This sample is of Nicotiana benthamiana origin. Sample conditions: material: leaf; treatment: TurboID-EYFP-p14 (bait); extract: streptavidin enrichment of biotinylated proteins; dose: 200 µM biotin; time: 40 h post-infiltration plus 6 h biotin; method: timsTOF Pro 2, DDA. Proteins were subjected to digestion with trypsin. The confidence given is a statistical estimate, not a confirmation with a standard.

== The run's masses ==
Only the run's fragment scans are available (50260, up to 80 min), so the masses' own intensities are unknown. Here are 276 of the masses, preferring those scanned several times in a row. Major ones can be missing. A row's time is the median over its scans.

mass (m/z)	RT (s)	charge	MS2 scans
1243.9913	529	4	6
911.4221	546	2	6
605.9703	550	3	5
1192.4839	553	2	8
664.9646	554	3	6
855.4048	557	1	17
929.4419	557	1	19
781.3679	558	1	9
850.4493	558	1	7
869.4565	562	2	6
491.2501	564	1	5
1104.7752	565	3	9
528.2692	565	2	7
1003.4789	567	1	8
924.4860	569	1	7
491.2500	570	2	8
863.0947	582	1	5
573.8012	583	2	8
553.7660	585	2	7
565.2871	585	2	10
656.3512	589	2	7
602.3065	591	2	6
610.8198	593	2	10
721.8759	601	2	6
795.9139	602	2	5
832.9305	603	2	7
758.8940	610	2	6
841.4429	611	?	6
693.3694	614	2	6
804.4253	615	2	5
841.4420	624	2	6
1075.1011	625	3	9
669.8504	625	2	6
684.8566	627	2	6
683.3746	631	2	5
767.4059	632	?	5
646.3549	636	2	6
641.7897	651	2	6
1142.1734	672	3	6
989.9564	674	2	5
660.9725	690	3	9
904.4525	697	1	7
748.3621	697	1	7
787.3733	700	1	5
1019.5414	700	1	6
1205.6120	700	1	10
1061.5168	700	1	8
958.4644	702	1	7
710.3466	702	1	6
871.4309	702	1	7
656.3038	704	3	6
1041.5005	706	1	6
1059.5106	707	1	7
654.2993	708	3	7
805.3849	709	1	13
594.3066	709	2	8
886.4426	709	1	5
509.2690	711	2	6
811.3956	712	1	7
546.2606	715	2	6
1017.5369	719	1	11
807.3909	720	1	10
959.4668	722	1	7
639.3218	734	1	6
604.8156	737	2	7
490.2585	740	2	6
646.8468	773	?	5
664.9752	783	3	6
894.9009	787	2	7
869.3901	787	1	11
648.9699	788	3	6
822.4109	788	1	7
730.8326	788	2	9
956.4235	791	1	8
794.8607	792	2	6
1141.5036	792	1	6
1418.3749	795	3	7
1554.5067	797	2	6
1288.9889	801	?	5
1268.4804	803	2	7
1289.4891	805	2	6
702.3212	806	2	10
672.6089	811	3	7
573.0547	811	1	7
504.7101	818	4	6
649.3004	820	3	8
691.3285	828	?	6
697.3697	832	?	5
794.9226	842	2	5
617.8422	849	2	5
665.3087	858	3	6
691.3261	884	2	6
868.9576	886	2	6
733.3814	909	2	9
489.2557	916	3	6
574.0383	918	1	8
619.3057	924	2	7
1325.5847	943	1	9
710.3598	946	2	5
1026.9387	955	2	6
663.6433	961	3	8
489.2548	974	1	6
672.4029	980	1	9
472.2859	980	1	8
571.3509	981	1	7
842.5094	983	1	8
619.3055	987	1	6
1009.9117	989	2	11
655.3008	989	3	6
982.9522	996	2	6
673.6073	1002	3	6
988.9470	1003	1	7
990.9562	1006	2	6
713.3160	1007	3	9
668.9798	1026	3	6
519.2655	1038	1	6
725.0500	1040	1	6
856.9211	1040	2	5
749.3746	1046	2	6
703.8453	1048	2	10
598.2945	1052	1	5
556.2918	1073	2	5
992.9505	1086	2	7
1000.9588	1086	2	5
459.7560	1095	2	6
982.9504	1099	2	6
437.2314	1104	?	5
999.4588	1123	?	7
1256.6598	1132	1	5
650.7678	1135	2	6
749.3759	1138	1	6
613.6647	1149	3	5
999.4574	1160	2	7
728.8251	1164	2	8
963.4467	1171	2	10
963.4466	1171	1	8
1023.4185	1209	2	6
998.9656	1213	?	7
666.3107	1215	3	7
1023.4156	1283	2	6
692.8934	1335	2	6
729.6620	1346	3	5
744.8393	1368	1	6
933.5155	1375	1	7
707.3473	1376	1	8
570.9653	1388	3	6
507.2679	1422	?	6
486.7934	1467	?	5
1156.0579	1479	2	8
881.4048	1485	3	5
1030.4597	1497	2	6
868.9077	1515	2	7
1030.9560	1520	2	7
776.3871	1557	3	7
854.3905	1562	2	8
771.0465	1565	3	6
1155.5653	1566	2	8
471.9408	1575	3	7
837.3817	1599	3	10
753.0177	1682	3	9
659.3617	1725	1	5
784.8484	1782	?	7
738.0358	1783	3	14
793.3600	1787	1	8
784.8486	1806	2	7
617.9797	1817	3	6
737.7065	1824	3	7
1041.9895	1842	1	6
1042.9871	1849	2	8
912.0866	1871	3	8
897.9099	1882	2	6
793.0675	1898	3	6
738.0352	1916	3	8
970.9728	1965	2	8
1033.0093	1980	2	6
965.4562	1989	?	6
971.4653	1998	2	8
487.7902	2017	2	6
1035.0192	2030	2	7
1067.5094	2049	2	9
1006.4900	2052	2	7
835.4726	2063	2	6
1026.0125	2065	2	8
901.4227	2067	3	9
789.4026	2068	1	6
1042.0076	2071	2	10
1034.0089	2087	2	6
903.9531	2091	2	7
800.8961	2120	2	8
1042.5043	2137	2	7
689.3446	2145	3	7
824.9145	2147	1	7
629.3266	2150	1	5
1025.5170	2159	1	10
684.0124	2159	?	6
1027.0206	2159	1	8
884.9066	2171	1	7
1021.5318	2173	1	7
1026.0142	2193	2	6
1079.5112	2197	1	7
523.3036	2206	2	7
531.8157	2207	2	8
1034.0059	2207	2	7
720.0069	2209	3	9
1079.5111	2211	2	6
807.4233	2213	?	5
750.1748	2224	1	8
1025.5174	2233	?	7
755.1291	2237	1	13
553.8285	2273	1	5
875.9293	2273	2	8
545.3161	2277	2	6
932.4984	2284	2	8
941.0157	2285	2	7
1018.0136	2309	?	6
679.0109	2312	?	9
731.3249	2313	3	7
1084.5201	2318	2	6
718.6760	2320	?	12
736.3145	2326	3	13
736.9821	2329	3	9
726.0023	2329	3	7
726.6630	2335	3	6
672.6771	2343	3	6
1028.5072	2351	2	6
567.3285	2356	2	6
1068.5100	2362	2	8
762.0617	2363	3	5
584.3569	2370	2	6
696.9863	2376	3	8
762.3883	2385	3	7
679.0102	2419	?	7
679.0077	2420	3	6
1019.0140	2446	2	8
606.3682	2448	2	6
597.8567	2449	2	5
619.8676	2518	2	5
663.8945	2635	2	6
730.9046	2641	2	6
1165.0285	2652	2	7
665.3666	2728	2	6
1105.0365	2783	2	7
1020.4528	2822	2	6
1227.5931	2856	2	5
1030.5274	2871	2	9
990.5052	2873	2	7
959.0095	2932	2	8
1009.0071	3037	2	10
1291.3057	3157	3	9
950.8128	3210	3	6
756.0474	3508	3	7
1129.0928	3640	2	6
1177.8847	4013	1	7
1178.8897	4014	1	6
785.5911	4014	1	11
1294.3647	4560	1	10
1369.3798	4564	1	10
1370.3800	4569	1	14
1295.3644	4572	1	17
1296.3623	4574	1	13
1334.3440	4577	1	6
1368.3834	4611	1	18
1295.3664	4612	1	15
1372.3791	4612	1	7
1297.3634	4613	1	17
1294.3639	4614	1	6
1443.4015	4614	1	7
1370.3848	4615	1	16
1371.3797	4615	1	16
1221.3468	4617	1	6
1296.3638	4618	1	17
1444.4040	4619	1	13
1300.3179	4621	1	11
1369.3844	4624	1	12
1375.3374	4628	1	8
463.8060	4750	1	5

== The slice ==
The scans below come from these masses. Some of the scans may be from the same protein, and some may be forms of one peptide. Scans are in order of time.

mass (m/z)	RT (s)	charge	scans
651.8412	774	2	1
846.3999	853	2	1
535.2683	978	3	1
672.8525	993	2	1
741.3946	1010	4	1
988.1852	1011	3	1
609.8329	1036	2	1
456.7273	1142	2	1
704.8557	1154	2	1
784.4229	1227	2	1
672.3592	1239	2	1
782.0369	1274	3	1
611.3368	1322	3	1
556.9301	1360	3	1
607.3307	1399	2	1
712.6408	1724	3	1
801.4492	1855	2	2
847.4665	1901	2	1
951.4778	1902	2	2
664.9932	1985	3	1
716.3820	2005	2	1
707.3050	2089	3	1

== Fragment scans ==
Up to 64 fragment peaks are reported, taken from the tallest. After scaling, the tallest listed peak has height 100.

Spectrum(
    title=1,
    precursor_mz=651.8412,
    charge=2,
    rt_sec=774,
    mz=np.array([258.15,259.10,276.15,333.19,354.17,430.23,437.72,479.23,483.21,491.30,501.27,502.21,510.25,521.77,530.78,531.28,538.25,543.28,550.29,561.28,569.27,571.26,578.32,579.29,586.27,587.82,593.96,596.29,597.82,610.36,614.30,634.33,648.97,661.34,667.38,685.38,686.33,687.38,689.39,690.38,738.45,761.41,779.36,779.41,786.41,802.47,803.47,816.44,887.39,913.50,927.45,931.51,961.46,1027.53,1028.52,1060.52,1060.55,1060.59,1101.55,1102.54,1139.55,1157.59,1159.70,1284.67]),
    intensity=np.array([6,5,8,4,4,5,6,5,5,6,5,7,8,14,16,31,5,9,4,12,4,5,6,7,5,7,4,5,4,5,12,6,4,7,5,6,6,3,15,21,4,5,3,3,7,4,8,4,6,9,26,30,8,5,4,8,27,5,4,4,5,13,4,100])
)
Leading candidate: EIEELKADVEK
Confidence: 0.99
Alternatives: -
Protein: Serine hydroxymethyltransferase (LOC107800464, A0A1S4ARC4, Nicotiana tabacum)
Peaks accounted for: y8+ = 931.51 | y9+ = 1060.55 | y9++ = 530.78 | y6+ = 689.39 | y9-H2O++ = 521.77 | b5+ = 614.30 | y5+ = 561.28 | y8-H2O+ = 913.50 | y5-H2O+ = 543.28 | y2+ = 276.15 | y10-H2O++ = 578.32 | y2-H2O+ = 258.15 | b4-H2O+ = 483.21 | b5-H2O+ = 596.29 | b9+ = 1027.53 | b10-NH3+ = 1139.55 | y7+ = 802.47 | b3-H2O+ = 354.17

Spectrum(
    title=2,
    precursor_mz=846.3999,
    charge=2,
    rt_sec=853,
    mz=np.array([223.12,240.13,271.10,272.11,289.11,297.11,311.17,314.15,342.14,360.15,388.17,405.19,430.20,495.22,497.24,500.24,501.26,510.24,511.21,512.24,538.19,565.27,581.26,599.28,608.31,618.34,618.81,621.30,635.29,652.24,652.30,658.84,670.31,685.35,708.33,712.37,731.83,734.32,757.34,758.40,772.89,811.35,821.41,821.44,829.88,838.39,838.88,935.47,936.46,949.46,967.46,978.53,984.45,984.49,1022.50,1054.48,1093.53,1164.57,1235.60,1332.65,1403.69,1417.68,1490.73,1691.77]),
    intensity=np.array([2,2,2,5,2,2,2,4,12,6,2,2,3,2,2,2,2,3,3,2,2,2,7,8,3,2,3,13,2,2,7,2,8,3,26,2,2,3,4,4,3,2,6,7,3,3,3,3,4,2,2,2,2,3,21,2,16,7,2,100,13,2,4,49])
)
Leading candidate: SNSAPAAASNISPDAYR
Confidence: 0.99
Alternatives: -
Protein: RNA helicase (LOC104245772, A0A1U7Y6I0, Nicotiana sylvestris)
Peaks accounted for: y13+ = 1332.65 | y6+ = 708.33 | y9+ = 1022.50 | y10+ = 1093.53 | y14+ = 1403.69 | y5+ = 621.30 | b4-H2O+ = 342.14 | b7+ = 599.28 | b8+ = 670.31 | y11+ = 1164.57 | b7-H2O+ = 581.26 | b8-H2O+ = 652.30 | b4+ = 360.15 | y7+ = 821.41 | b9+ = 757.34 | y15+ = 1490.73 | b6-NH3+ = 511.21 | y8+ = 935.47 | b11+ = 984.49 | b12-NH3+ = 1054.48 | y12+ = 1235.60 | int(APA) = 240.13 | b11-NH3+ = 967.46 | int(PAAASN) = 512.24 | b3-H2O+ = 271.10 | b3+ = 289.11

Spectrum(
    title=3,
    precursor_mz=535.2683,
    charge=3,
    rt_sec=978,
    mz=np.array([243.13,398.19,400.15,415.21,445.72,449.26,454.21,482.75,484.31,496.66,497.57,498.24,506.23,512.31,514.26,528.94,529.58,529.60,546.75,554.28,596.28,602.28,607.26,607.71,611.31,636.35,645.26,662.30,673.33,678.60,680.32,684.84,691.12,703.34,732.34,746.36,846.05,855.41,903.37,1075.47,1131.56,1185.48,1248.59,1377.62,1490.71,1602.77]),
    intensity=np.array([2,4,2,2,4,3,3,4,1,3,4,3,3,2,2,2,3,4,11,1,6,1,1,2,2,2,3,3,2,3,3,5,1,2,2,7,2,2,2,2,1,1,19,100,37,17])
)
Leading candidate: ILEGVSDIRDESDR
Confidence: 0.99
Alternatives: -
Protein: DNA gyrase subunit A, chloroplastic/mitochondrial (GYRA, Q5YLB5, Nicotiana benthamiana)
Peaks accounted for: y12+ = 1377.62 | y13+ = 1490.71 | y11+ = 1248.59 | y9++ = 546.75 | y10++ = 596.28 | precursor-NH3+++ = 529.60 | y7++ = 445.72 | y4+ = 506.23 | y12-H2O++ = 680.32 | y9-NH3+ = 1075.47 | b5+ = 512.31 | a5+ = 484.31

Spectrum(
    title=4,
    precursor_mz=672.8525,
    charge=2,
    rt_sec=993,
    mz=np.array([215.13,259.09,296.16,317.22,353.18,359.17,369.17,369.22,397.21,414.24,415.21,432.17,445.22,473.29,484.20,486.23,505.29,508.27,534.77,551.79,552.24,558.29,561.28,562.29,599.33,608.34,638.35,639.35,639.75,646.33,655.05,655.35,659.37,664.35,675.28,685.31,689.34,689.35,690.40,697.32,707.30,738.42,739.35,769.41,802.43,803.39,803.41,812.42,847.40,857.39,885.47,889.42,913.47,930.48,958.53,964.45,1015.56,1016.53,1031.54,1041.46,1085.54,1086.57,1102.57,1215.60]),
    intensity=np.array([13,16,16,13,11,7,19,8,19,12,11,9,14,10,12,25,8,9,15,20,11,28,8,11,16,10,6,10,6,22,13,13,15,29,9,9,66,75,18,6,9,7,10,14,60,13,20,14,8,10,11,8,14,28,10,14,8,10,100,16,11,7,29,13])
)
Leading candidate: ELATQIQDEAVK
Confidence: 0.99
Alternatives: -
Protein: RNA helicase (LOC104245772, A0A1U7Y6I0, Nicotiana sylvestris)
Peaks accounted for: y9+ = 1031.54 | y6+ = 689.35 | y7+ = 802.43 | y10+ = 1102.57 | precursor-NH3++ = 664.35 | y8+ = 930.48 | y10++ = 551.79 | b4-H2O+ = 397.21 | b3-H2O+ = 296.16 | y11-H2O++ = 599.33 | y8-NH3+ = 913.47 | a2+ = 215.13 | y3+ = 317.22 | int(LATQ) = 414.24 | b4+ = 415.21 | y10-NH3+ = 1085.54 | y5+ = 561.28 | b6-H2O+ = 638.35

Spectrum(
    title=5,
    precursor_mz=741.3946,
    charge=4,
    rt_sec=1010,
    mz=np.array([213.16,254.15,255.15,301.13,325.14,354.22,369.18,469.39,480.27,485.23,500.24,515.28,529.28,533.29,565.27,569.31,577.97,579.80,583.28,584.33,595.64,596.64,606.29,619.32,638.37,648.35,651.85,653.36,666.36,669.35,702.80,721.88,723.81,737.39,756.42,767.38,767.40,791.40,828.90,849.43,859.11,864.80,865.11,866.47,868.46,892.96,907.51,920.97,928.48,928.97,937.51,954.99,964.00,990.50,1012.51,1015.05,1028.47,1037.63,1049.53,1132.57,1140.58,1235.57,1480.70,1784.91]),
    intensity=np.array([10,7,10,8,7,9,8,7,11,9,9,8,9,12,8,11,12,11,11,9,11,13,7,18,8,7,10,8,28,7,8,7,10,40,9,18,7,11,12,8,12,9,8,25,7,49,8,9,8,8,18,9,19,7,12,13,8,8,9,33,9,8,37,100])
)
Leading candidate: LASVPAGGGGVAVAAP(+15.99)TGAAAAAPAAEEKKEEK
Confidence: 0.35
Alternatives: something else (0.65)
Protein: 60S acidic ribosomal protein P2A-like (LOC104249884, A0A1U7Z1B9, Nicotiana sylvestris), if the peptide is right
Peaks accounted for: y18+ = 1784.91 | y18++ = 892.96 | b11+ = 866.47 | y20++ = 964.00 | y19+++ = 619.32 | b12+ = 937.51 | y4+ = 533.29 | y18+++ = 595.64 | y10++ = 579.80 | y20-H2O++ = 954.99 | y10-H2O+ = 1140.58 | y29+++ = 864.80 | y19++ = 928.48 | b8+ = 653.36 | y4-H2O+ = 515.28 | y8+ = 990.50 | y14++ = 721.88 | b3-H2O+ = 254.15 | b10+ = 767.40

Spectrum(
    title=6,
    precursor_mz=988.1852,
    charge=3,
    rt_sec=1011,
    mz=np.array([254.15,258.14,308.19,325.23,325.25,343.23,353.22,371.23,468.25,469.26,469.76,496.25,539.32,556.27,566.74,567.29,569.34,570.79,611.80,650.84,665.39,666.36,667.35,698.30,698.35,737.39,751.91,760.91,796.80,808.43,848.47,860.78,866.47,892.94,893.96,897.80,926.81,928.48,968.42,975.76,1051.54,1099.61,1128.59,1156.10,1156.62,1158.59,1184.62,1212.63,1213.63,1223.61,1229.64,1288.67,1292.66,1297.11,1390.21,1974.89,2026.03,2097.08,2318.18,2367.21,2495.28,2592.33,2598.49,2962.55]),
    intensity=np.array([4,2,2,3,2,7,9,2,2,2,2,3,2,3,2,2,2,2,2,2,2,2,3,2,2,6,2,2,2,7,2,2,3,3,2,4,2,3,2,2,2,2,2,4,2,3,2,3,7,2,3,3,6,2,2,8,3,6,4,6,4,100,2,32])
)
Leading candidate: LASVPAGGGGVAVAAP(+15.99)TGAAAAAPAAEEKKEEK
Confidence: 0.35
Alternatives: something else (0.65)
Protein: 60S acidic ribosomal protein P2A-like (LOC104249884, A0A1U7Z1B9, Nicotiana sylvestris), if the peptide is right
Peaks accounted for: y29+ = 2592.33 | precursor+ = 2962.55 | b4-H2O+ = 353.22 | a4+ = 343.23 | y26+ = 2367.21 | y22+ = 2097.08 | y28+ = 2495.28 | y30+++ = 897.80 | b3-H2O+ = 254.15 | y18++ = 892.94 | y21+ = 2026.03 | b11+ = 866.47 | y10+ = 1158.59 | y27++ = 1212.63 | y11+ = 1229.64 | y19++ = 928.48 | b4+ = 371.23 | b6+ = 539.32 | y12++ = 650.84 | y10-H2O++ = 570.79 | b11-H2O+ = 848.47 | y31+++ = 926.81 | y2-H2O+ = 258.14

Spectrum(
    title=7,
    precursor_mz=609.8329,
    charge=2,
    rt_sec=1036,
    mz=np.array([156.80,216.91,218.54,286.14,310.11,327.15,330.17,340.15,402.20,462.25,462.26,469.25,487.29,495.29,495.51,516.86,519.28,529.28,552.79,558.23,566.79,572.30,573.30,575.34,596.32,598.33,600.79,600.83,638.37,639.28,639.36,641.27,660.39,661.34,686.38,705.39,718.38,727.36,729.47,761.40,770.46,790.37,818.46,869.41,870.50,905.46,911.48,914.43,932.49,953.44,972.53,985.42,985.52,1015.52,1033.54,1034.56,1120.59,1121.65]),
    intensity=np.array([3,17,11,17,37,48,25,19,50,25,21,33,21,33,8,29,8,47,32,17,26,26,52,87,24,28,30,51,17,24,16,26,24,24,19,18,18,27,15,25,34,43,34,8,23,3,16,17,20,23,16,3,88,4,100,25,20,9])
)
Leading candidate: GKTDIELLDSK
Confidence: 0.99
Alternatives: -
Protein: DNA gyrase subunit A, chloroplastic/mitochondrial (GYRA, Q5YLB5, Nicotiana benthamiana)
Peaks accounted for: y9+ = 1033.54 | b9+ = 985.52 | y5+ = 575.34 | precursor-H2O++ = 600.83 | b4+ = 402.20 | y4+ = 462.25 | b8+ = 870.50 | y8+ = 932.49 | y6-H2O+ = 686.38 | y9-H2O+ = 1015.52

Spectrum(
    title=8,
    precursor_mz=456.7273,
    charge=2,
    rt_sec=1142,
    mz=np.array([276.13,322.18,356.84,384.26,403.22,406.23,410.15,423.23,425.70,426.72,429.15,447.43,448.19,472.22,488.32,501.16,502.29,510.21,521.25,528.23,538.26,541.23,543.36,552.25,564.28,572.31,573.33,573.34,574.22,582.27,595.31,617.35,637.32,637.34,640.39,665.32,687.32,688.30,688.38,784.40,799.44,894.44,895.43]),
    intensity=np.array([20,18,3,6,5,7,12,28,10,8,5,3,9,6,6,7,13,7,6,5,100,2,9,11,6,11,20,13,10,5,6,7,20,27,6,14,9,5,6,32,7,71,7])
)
Leading candidate: QFVDTFR
Confidence: 0.90
Alternatives: -
Protein: NADPH-protochlorophyllide oxidoreductase (LOC104243880, A0A1U7YF67, Nicotiana sylvestris)
Peaks accounted for: y4+ = 538.26 | y6+ = 784.40 | y3+ = 423.23 | y5+ = 637.32 | b2+ = 276.13 | y2+ = 322.18 | b4-H2O+ = 472.22

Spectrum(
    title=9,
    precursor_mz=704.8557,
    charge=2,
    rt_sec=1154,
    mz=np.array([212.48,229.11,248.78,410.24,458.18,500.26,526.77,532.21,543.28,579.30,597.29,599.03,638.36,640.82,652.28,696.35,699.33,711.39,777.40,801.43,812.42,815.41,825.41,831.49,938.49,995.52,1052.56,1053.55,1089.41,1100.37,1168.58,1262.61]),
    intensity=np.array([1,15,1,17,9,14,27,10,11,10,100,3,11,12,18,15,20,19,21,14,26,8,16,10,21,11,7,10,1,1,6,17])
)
Leading candidate: GALDGGIDIPHSEK
Confidence: 0.50
Alternatives: GALDGGLDIPHSEK (0.50)
I/L variants: identical fragment masses.
Protein: 60S ribosomal protein L5-like (LOC104247372, A0A1U7YC46, Nicotiana sylvestris)
Fragments explained for the first candidate: y5+ = 597.29 | y10++ = 526.77 | b9+ = 812.42 | y8+ = 938.49 | b8+ = 699.33 | b13+ = 1262.61 | y7+ = 825.41 | precursor-NH3++ = 696.35 | y12++ = 640.82 | y9+ = 995.52 | y5-H2O+ = 579.30

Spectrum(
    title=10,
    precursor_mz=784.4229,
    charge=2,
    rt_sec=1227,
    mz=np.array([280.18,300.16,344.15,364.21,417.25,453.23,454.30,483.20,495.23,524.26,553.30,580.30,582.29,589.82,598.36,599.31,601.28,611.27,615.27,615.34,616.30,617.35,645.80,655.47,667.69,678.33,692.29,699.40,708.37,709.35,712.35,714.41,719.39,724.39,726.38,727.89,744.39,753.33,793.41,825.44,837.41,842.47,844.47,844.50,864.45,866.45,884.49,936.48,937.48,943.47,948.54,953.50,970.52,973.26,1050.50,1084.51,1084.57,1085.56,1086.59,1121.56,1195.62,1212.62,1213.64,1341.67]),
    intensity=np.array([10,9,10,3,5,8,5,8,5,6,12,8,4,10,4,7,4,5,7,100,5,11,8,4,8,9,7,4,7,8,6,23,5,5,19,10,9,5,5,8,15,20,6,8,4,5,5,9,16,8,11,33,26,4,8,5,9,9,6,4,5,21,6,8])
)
Leading candidate: ILEGANQQVPTELR
Confidence: 0.99
Alternatives: -
Protein: RNA helicase (LOC104245772, A0A1U7Y6I0, Nicotiana sylvestris)
Peaks accounted for: y5+ = 615.34 | b9+ = 953.50 | y8+ = 970.52 | y6+ = 714.41 | y11+ = 1212.62 | y7+ = 842.47 | b7+ = 726.38 | b8-NH3+ = 837.41 | y13++ = 727.89 | y9+ = 1084.57 | b9-NH3+ = 936.48 | b7-NH3+ = 709.35 | y7-NH3+ = 825.44 | y12+ = 1341.67 | b6-H2O+ = 580.30 | b7-H2O+ = 708.37 | y11-NH3+ = 1195.62 | y3+ = 417.25

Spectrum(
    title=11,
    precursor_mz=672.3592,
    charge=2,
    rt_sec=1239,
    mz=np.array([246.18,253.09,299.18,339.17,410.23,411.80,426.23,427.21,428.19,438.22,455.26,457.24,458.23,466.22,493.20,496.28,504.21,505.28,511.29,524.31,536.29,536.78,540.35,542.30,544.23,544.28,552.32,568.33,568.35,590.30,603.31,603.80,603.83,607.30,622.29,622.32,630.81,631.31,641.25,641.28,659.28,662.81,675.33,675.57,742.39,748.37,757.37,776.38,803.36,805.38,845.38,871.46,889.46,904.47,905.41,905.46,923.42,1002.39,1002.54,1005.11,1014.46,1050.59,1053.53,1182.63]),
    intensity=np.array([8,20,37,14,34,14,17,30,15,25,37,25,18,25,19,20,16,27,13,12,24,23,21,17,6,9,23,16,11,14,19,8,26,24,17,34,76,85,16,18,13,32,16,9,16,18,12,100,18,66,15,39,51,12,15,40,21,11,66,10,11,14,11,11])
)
Leading candidate: GGNILLTDQGEVK
Confidence: 0.90
Alternatives: -
Protein: non-specific serine/threonine protein kinase (LOC104234372, A0A1U7X252, Nicotiana sylvestris)
Peaks accounted for: y7+ = 776.38 | y8+ = 889.46 | y8-H2O+ = 871.46 | a6+ = 540.35 | y6+ = 675.33 | b6+ = 568.35 | y2+ = 246.18

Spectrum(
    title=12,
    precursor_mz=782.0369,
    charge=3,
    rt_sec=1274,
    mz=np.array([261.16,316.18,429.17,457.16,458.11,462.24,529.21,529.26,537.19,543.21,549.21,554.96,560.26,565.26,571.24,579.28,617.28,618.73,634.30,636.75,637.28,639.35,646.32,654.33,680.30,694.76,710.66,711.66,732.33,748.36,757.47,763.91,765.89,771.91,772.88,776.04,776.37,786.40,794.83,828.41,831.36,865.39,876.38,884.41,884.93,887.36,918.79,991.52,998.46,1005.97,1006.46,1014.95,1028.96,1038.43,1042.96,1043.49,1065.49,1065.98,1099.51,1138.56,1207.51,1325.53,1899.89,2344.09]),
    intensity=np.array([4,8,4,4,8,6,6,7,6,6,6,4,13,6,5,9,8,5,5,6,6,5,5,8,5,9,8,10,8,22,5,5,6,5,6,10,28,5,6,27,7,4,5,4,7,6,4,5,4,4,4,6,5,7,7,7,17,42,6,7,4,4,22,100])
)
Leading candidate: TLTEDEPEKYQSHFSEYIK
Confidence: 0.99
Alternatives: -
Protein: 60S ribosomal protein L5-like (LOC104247372, A0A1U7YC46, Nicotiana sylvestris)
Peaks accounted for: precursor+ = 2344.09 | y17++ 13C = 1065.98 | precursor-NH3+++ = 776.37 | y13++ = 828.41 | y15+ = 1899.89 | y18+++ = 748.36 | y17++ = 1065.49 | b5+ = 560.26 | precursor-H2O+++ = 776.04 | y17+++ = 710.66 | b3+ = 316.18 | b17++ = 1042.96 | y9+ = 1138.56 | b9+ = 1043.49 | y16++ = 1014.95 | b18++ = 1099.51 | y7++ = 462.24 | int(PEKYQ) = 646.32 | y6+ = 786.40 | y5+ = 639.35 | y16-NH3++ = 1006.46 | y16-H2O++ = 1005.97 | y14-NH3++ = 884.41

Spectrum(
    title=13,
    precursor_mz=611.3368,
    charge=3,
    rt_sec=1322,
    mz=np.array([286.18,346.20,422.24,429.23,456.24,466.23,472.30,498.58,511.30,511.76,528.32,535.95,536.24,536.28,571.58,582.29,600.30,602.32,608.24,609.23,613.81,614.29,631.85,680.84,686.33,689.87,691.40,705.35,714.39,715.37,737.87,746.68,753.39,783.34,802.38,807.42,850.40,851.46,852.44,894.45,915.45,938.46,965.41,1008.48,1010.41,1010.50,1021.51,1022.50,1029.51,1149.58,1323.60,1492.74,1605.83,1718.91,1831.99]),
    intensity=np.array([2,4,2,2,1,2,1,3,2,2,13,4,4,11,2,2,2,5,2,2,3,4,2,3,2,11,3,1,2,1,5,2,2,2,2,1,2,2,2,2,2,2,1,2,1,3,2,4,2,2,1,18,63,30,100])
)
Leading candidate: LLLDDLKQSDYPQKR
Confidence: 0.99
Alternatives: -
Protein: NADPH-protochlorophyllide oxidoreductase (LOC104243880, A0A1U7YF67, Nicotiana sylvestris)
Peaks accounted for: precursor+ = 1831.99 | y13+ = 1605.83 | y14+ = 1718.91 | y12+ = 1492.74 | y4+ = 528.32 | y12-H2O++ = 737.87 | y13+++ = 535.95 | y5++ = 346.20 | y11-NH3++ = 680.84 | y5+ = 691.40 | y8+ = 1021.51 | y14-NH3++ = 851.46 | y10++ = 631.85 | y4-NH3+ = 511.30 | y9+ = 1149.58

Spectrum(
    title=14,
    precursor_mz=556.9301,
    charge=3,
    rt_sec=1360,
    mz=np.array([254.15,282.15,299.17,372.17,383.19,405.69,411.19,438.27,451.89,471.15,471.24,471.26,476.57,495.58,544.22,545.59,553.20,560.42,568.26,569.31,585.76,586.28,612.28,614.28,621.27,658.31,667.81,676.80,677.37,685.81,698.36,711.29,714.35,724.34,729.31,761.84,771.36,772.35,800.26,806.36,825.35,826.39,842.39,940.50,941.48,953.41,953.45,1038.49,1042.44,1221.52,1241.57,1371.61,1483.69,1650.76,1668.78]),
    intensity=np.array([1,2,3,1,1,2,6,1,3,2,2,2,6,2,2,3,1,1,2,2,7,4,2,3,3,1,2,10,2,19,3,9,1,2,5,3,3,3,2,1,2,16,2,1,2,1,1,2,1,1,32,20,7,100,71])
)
Leading candidate: QGLEADDLEEMYKK
Confidence: 0.99
Alternatives: -
Protein: 60S ribosomal protein L5-like (LOC104247372, A0A1U7YC46, Nicotiana sylvestris)
Peaks accounted for: precursor+ = 1668.78 | y10+ = 1241.57 | y11++ = 685.81 | y11-H2O++ = 676.80 | b7-H2O+ = 711.29 | y9++ = 585.76 | y12+ = 1483.69 | b4-NH3+ = 411.19 | b7+ = 729.31 | a6+ = 586.28 | b6+ = 614.28 | y5+ = 698.36 | b3+ = 299.17 | b13++ = 761.84 | b3-NH3+ = 282.15 | y4+ = 569.31 | y10-H2O++ = 612.28 | b8+ = 842.39 | y6-NH3++ = 405.69 | b8-NH3+ = 825.35 | y8-NH3+ = 1038.49 | y3+ = 438.27 | b9-H2O+ = 953.41

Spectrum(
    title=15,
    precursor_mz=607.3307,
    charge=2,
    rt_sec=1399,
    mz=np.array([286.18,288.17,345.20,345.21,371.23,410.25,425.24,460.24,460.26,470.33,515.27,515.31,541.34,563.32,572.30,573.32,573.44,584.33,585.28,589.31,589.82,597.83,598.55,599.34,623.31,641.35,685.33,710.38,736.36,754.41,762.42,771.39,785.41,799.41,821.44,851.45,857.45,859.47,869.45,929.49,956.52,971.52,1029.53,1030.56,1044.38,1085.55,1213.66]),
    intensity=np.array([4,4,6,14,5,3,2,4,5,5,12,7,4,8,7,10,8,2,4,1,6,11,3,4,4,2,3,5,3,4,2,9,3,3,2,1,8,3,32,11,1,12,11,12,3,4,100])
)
Leading candidate: ALTAFHLDPTK
Confidence: 0.99
Alternatives: -
Protein: Serine hydroxymethyltransferase (LOC107800464, A0A1S4ARC4, Nicotiana tabacum)
Peaks accounted for: precursor+ = 1213.66 | b8+ = 869.45 | y3+ = 345.21 | y9++ = 515.27 | y9+ = 1029.53 | y5+ = 573.32 | y7+ = 857.45 | y6+ = 710.38 | b3+ = 286.18 | b7+ = 754.41 | y4+ = 460.24 | b6+ = 641.35 | b8-H2O+ = 851.45

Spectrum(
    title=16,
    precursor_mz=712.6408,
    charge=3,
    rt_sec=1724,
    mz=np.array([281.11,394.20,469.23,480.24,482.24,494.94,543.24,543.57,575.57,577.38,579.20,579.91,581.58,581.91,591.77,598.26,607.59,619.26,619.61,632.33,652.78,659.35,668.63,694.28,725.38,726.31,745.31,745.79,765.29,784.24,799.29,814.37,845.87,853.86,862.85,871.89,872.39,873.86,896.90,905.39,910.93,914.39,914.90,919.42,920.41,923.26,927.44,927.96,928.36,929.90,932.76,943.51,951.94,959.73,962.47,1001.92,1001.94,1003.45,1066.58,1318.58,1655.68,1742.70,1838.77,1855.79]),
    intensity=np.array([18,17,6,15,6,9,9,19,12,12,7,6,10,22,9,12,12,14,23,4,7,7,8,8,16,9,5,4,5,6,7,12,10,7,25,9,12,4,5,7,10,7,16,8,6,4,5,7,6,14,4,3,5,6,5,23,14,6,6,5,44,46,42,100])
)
Leading candidate: KVEEKEESDDDM(+15.99)GFSLFD
Confidence: 0.90
Alternatives: -
Protein: 60S acidic ribosomal protein P2A-like (LOC104249884, A0A1U7Z1B9, Nicotiana sylvestris)
Peaks accounted for: b16+ = 1855.79 | b15+ = 1742.70 | b14+ = 1655.68 | b16-NH3+ = 1838.77 | b15-H2O++ = 862.85 | y2+ = 281.11 | y3+ = 394.20 | b6-H2O+ = 725.38 | b8++ = 480.24 | b17++ = 1001.94 | b12++ = 726.31 | b11++ = 652.78 | b4-NH3+ = 469.23 | b13-H2O++ = 745.79

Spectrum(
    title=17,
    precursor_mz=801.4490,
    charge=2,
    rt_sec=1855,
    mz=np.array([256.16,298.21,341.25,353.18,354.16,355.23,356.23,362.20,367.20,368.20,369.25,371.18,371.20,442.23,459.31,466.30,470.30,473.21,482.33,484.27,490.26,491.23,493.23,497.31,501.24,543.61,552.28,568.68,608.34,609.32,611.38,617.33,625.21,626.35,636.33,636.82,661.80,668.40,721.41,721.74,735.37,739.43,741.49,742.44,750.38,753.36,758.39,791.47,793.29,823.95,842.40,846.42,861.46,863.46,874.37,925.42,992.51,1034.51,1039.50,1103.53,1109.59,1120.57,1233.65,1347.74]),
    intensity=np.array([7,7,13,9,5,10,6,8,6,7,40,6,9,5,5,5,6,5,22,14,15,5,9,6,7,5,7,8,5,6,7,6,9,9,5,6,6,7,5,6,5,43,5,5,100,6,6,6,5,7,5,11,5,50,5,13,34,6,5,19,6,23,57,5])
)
Leading candidate: AAIIIQEIPYQTNK
Confidence: 0.99
Alternatives: -
Protein: DNA gyrase subunit A, chloroplastic/mitochondrial (GYRA, Q5YLB5, Nicotiana benthamiana)
Peaks accounted for: y6+ = 750.38 | y10+ = 1233.65 | y7+ = 863.46 | b7+ = 739.43 | b4+ = 369.25 | y8+ = 992.51 | y9+ = 1120.57 | b5+ = 482.33 | y9-NH3+ = 1103.53 | y4+ = 490.26 | int(IIQE) = 484.27 | a4+ = 341.25 | y7-NH3+ = 846.42 | int(IIQ) = 355.23 | y3+ = 362.20 | y9-NH3++ = 552.28 | b3+ = 256.16 | y10++ = 617.33 | y12-H2O++ = 721.41

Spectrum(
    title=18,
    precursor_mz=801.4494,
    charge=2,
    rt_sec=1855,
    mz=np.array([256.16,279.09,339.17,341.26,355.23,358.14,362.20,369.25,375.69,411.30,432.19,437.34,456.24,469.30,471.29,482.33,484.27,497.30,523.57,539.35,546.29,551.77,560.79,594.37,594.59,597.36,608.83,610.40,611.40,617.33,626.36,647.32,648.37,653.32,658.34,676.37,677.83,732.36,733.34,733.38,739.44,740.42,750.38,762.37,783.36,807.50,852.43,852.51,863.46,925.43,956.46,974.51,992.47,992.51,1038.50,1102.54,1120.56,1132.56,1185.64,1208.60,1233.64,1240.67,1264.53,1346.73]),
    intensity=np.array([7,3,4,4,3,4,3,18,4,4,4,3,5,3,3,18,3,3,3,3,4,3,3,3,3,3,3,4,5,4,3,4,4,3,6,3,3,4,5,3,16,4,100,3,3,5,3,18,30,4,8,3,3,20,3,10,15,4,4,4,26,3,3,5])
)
Same precursor as scan 17 and at about the same time. The peaks in common include scan 17's b7+, y3+, y6+, y7+, y8+, y9+, y10+ and y10++.
Leading candidate: AAIIIQEIPYQTNK
Confidence: 0.99
Alternatives: -
Protein: DNA gyrase subunit A, chloroplastic/mitochondrial (GYRA, Q5YLB5, Nicotiana benthamiana)
Peaks accounted for: y6+ = 750.38 | y7+ = 863.46 | y10+ = 1233.64 | y8+ = 992.51 | b4+ = 369.25 | b8+ = 852.51 | b5+ = 482.33 | b7+ = 739.44 | y9+ = 1120.56 | y9-H2O+ = 1102.54 | b3+ = 256.16 | y11+ = 1346.73 | y6-NH3+ = 733.34 | y10++ = 617.33 | y6-H2O+ = 732.36 | b6+ = 610.40 | y9++ = 560.79 | y9-H2O++ = 551.77 | y5+ = 653.32 | y8-H2O+ = 974.51 | y3+ = 362.20 | b11+ = 1240.67

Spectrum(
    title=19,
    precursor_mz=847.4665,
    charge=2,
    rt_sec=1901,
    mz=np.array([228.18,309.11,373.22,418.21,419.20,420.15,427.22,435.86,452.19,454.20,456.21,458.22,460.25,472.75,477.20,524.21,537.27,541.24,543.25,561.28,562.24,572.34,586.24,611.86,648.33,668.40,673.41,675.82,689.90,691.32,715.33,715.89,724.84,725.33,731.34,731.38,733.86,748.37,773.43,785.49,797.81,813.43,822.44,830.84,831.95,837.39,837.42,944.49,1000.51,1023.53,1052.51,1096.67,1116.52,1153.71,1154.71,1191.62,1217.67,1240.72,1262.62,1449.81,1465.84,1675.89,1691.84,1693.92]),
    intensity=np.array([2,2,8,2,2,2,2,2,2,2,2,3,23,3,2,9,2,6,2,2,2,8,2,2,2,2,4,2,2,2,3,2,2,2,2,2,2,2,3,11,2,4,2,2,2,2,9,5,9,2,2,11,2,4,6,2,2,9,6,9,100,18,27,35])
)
Leading candidate: NNPQSGPTILVLSPTR
Confidence: 0.90
Alternatives: -
Protein: RNA helicase (LOC104245772, A0A1U7Y6I0, Nicotiana sylvestris)
Peaks accounted for: y14+ = 1465.84 | precursor+ = 1693.92 | y4+ = 460.25 | y10+ = 1096.67 | y7+ = 785.49 | y12+ = 1240.72 | b5-NH3+ = 524.21 | y3+ = 373.22 | b5+ = 541.24 | y11+ = 1153.71 | y12-H2O++ = 611.86 | b12-NH3+ = 1217.67 | b4+ = 454.20

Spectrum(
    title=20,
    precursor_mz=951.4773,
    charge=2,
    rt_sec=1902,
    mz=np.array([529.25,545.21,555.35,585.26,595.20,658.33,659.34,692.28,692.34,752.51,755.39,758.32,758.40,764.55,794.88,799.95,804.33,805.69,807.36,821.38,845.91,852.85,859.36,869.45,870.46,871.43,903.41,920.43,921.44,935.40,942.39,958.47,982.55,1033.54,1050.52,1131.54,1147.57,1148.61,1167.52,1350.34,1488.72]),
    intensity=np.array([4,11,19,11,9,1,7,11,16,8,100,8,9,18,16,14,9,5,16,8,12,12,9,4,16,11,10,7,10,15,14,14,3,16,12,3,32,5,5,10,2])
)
Leading candidate: VLSNDYDLLNPPADVEK
Confidence: 0.90
Alternatives: -
Protein: 40S ribosomal protein S27 (LOC107784453, A0A1S3Z9D9, Nicotiana tabacum)
Peaks accounted for: y7+ = 755.39 | b10+ = 1147.57 | b7+ = 807.36 | b8-NH3+ = 903.41 | b8+ = 920.43 | y8+ = 869.45 | b5+ = 529.25 | y13+ = 1488.72 | y6+ = 658.33

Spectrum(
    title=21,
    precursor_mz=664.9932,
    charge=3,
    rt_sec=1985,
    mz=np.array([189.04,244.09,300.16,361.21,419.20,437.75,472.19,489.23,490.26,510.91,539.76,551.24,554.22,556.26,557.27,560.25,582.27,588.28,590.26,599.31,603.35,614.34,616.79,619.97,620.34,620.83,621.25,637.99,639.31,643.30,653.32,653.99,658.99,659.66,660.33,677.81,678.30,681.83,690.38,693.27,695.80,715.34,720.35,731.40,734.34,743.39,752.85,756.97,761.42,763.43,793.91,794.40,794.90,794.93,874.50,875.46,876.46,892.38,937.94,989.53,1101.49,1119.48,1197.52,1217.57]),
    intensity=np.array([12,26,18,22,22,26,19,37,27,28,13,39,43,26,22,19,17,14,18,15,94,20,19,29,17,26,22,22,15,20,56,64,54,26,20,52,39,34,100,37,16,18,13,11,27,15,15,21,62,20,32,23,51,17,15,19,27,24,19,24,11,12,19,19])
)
Leading candidate: ENYTVM(+15.99)HLDLASLESVR
Confidence: 0.99
Alternatives: -
Protein: NADPH-protochlorophyllide oxidoreductase (LOC104243880, A0A1U7YF67, Nicotiana sylvestris)
Peaks accounted for: y6+ = 690.38 | y5+ = 603.35 | y7+ = 761.42 | precursor-H2O+++ = 658.99 | b9-H2O++ = 551.24 | y14++ = 793.91 | y4+ = 490.26 | y8++ = 437.75 | b2+ = 244.09 | y9+ = 989.53 | y3+ = 361.21 | b11-H2O++ = 643.30 | b10++ = 616.79 | y15++ = 875.46 | b9++ = 560.25 | y11++ = 620.34 | y8+ = 874.50 | y13++ = 743.39 | b9+ = 1119.48

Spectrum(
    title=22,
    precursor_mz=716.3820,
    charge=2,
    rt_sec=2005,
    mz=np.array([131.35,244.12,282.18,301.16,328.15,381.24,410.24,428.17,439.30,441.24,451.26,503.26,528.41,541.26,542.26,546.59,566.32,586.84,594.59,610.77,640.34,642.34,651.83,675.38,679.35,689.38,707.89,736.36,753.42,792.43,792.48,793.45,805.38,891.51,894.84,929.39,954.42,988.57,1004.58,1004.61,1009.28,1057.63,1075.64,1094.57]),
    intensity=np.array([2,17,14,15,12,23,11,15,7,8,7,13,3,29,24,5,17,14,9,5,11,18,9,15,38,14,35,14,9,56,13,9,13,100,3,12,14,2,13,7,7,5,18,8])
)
Leading candidate: GSDPAIVLNNLYR
Confidence: 0.99
Alternatives: -
Protein: DNA gyrase subunit A, chloroplastic/mitochondrial (GYRA, Q5YLB5, Nicotiana benthamiana)
Peaks accounted for: y7+ = 891.51 | y6+ = 792.43 | y5+ = 679.35 | b6+ = 541.26 | int(PAIV) = 381.24 | y9+ = 1075.64 | b5+ = 428.17 | int(PAI) = 282.18 | y10++ = 586.84 | y8+ = 1004.58 | b7+ = 640.34 | b8+ = 753.42 | int(VLNN) = 441.24 | b11+ = 1094.57 | y3+ = 451.26

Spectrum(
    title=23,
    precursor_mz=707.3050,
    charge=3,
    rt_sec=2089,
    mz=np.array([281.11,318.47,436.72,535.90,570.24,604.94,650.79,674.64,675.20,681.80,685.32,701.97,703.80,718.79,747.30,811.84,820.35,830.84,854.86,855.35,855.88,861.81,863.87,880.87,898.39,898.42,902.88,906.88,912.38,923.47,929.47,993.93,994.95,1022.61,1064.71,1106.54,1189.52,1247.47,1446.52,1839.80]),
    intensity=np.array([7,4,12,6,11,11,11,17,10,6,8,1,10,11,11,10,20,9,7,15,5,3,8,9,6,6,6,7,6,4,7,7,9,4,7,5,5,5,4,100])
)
Leading candidate: KVEEKEESDDDMGFSLFD
Confidence: 0.90
Alternatives: -
Protein: 60S acidic ribosomal protein P2A-like (LOC104249884, A0A1U7Z1B9, Nicotiana sylvestris)
Peaks accounted for: b16+ = 1839.80 | b14++ = 820.35 | b15-NH3++ = 855.35 | b7++ = 436.72 | b14-NH3++ = 811.84 | b15++ = 863.87 | y6+ = 685.32 | b17++ = 993.93 | b15-H2O++ = 854.86 | b10+ = 1189.52

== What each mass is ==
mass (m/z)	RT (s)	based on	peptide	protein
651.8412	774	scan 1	EIEELKADVEK	Serine hydroxymethyltransferase (A0A1S4ARC4)
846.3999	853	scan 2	SNSAPAAASNISPDAYR	RNA helicase (A0A1U7Y6I0)
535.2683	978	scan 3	ILEGVSDIRDESDR	GYRA
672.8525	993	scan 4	ELATQIQDEAVK	RNA helicase (A0A1U7Y6I0)
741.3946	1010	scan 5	LASVPAGGGGVAVAAP(+15.99)TGAAAAAPAAEEKKEEK (only a guess)	60S acidic ribosomal protein P2A-like (A0A1U7Z1B9), if the peptide is right
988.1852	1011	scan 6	LASVPAGGGGVAVAAP(+15.99)TGAAAAAPAAEEKKEEK (only a guess)	60S acidic ribosomal protein P2A-like (A0A1U7Z1B9), if the peptide is right
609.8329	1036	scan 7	GKTDIELLDSK	GYRA
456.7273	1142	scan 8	QFVDTFR	NADPH-protochlorophyllide oxidoreductase (A0A1U7YF67)
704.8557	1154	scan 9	GALDGGIDIPHSEK (I or L uncertain)	60S ribosomal protein L5-like (A0A1U7YC46)
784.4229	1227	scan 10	ILEGANQQVPTELR	RNA helicase (A0A1U7Y6I0)
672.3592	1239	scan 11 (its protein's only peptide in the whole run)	GGNILLTDQGEVK	non-specific serine/threonine protein kinase (A0A1U7X252) (rests on one peptide)
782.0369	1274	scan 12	TLTEDEPEKYQSHFSEYIK	60S ribosomal protein L5-like (A0A1U7YC46)
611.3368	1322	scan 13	LLLDDLKQSDYPQKR	NADPH-protochlorophyllide oxidoreductase (A0A1U7YF67)
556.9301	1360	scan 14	QGLEADDLEEMYKK	60S ribosomal protein L5-like (A0A1U7YC46)
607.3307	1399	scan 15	ALTAFHLDPTK	Serine hydroxymethyltransferase (A0A1S4ARC4)
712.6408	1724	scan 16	KVEEKEESDDDM(+15.99)GFSLFD	60S acidic ribosomal protein P2A-like (A0A1U7Z1B9)
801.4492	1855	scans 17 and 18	AAIIIQEIPYQTNK	GYRA
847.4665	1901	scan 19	NNPQSGPTILVLSPTR	RNA helicase (A0A1U7Y6I0)
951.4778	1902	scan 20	VLSNDYDLLNPPADVEK	40S ribosomal protein S27 (A0A1S3Z9D9)
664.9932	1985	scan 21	ENYTVM(+15.99)HLDLASLESVR	NADPH-protochlorophyllide oxidoreductase (A0A1U7YF67)
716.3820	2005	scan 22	GSDPAIVLNNLYR	GYRA
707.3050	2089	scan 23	KVEEKEESDDDMGFSLFD	60S acidic ribosomal protein P2A-like (A0A1U7Z1B9)

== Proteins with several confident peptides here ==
- Scans 1 and 15: 2 peptides of Serine hydroxymethyltransferase (LOC107800464, A0A1S4ARC4, Nicotiana tabacum). These scans cover residues 86-96 and 442-452 of its 471 residues.
- Scans 2, 4, 10 and 19: 4 peptides of RNA helicase (LOC104245772, A0A1U7Y6I0, Nicotiana sylvestris). These scans cover residues 125-141, 225-252 and 520-533 of its 749 residues.
- Scans 3, 7, 17, 18 and 22: 4 peptides of DNA gyrase subunit A, chloroplastic/mitochondrial (GYRA, Q5YLB5, Nicotiana benthamiana). These scans cover residues 327-337, 341-354, 369-382 and 394-406 of its 935 residues.
- Scans 8, 13 and 21: 3 peptides of NADPH-protochlorophyllide oxidoreductase (LOC104243880, A0A1U7YF67, Nicotiana sylvestris). These scans cover residues 136-159 and 206-220 of its 399 residues.
- Scans 9, 12 and 14: 3 peptides of 60S ribosomal protein L5-like (LOC104247372, A0A1U7YC46, Nicotiana sylvestris). These scans cover residues 164-177 and 209-241 of its 301 residues.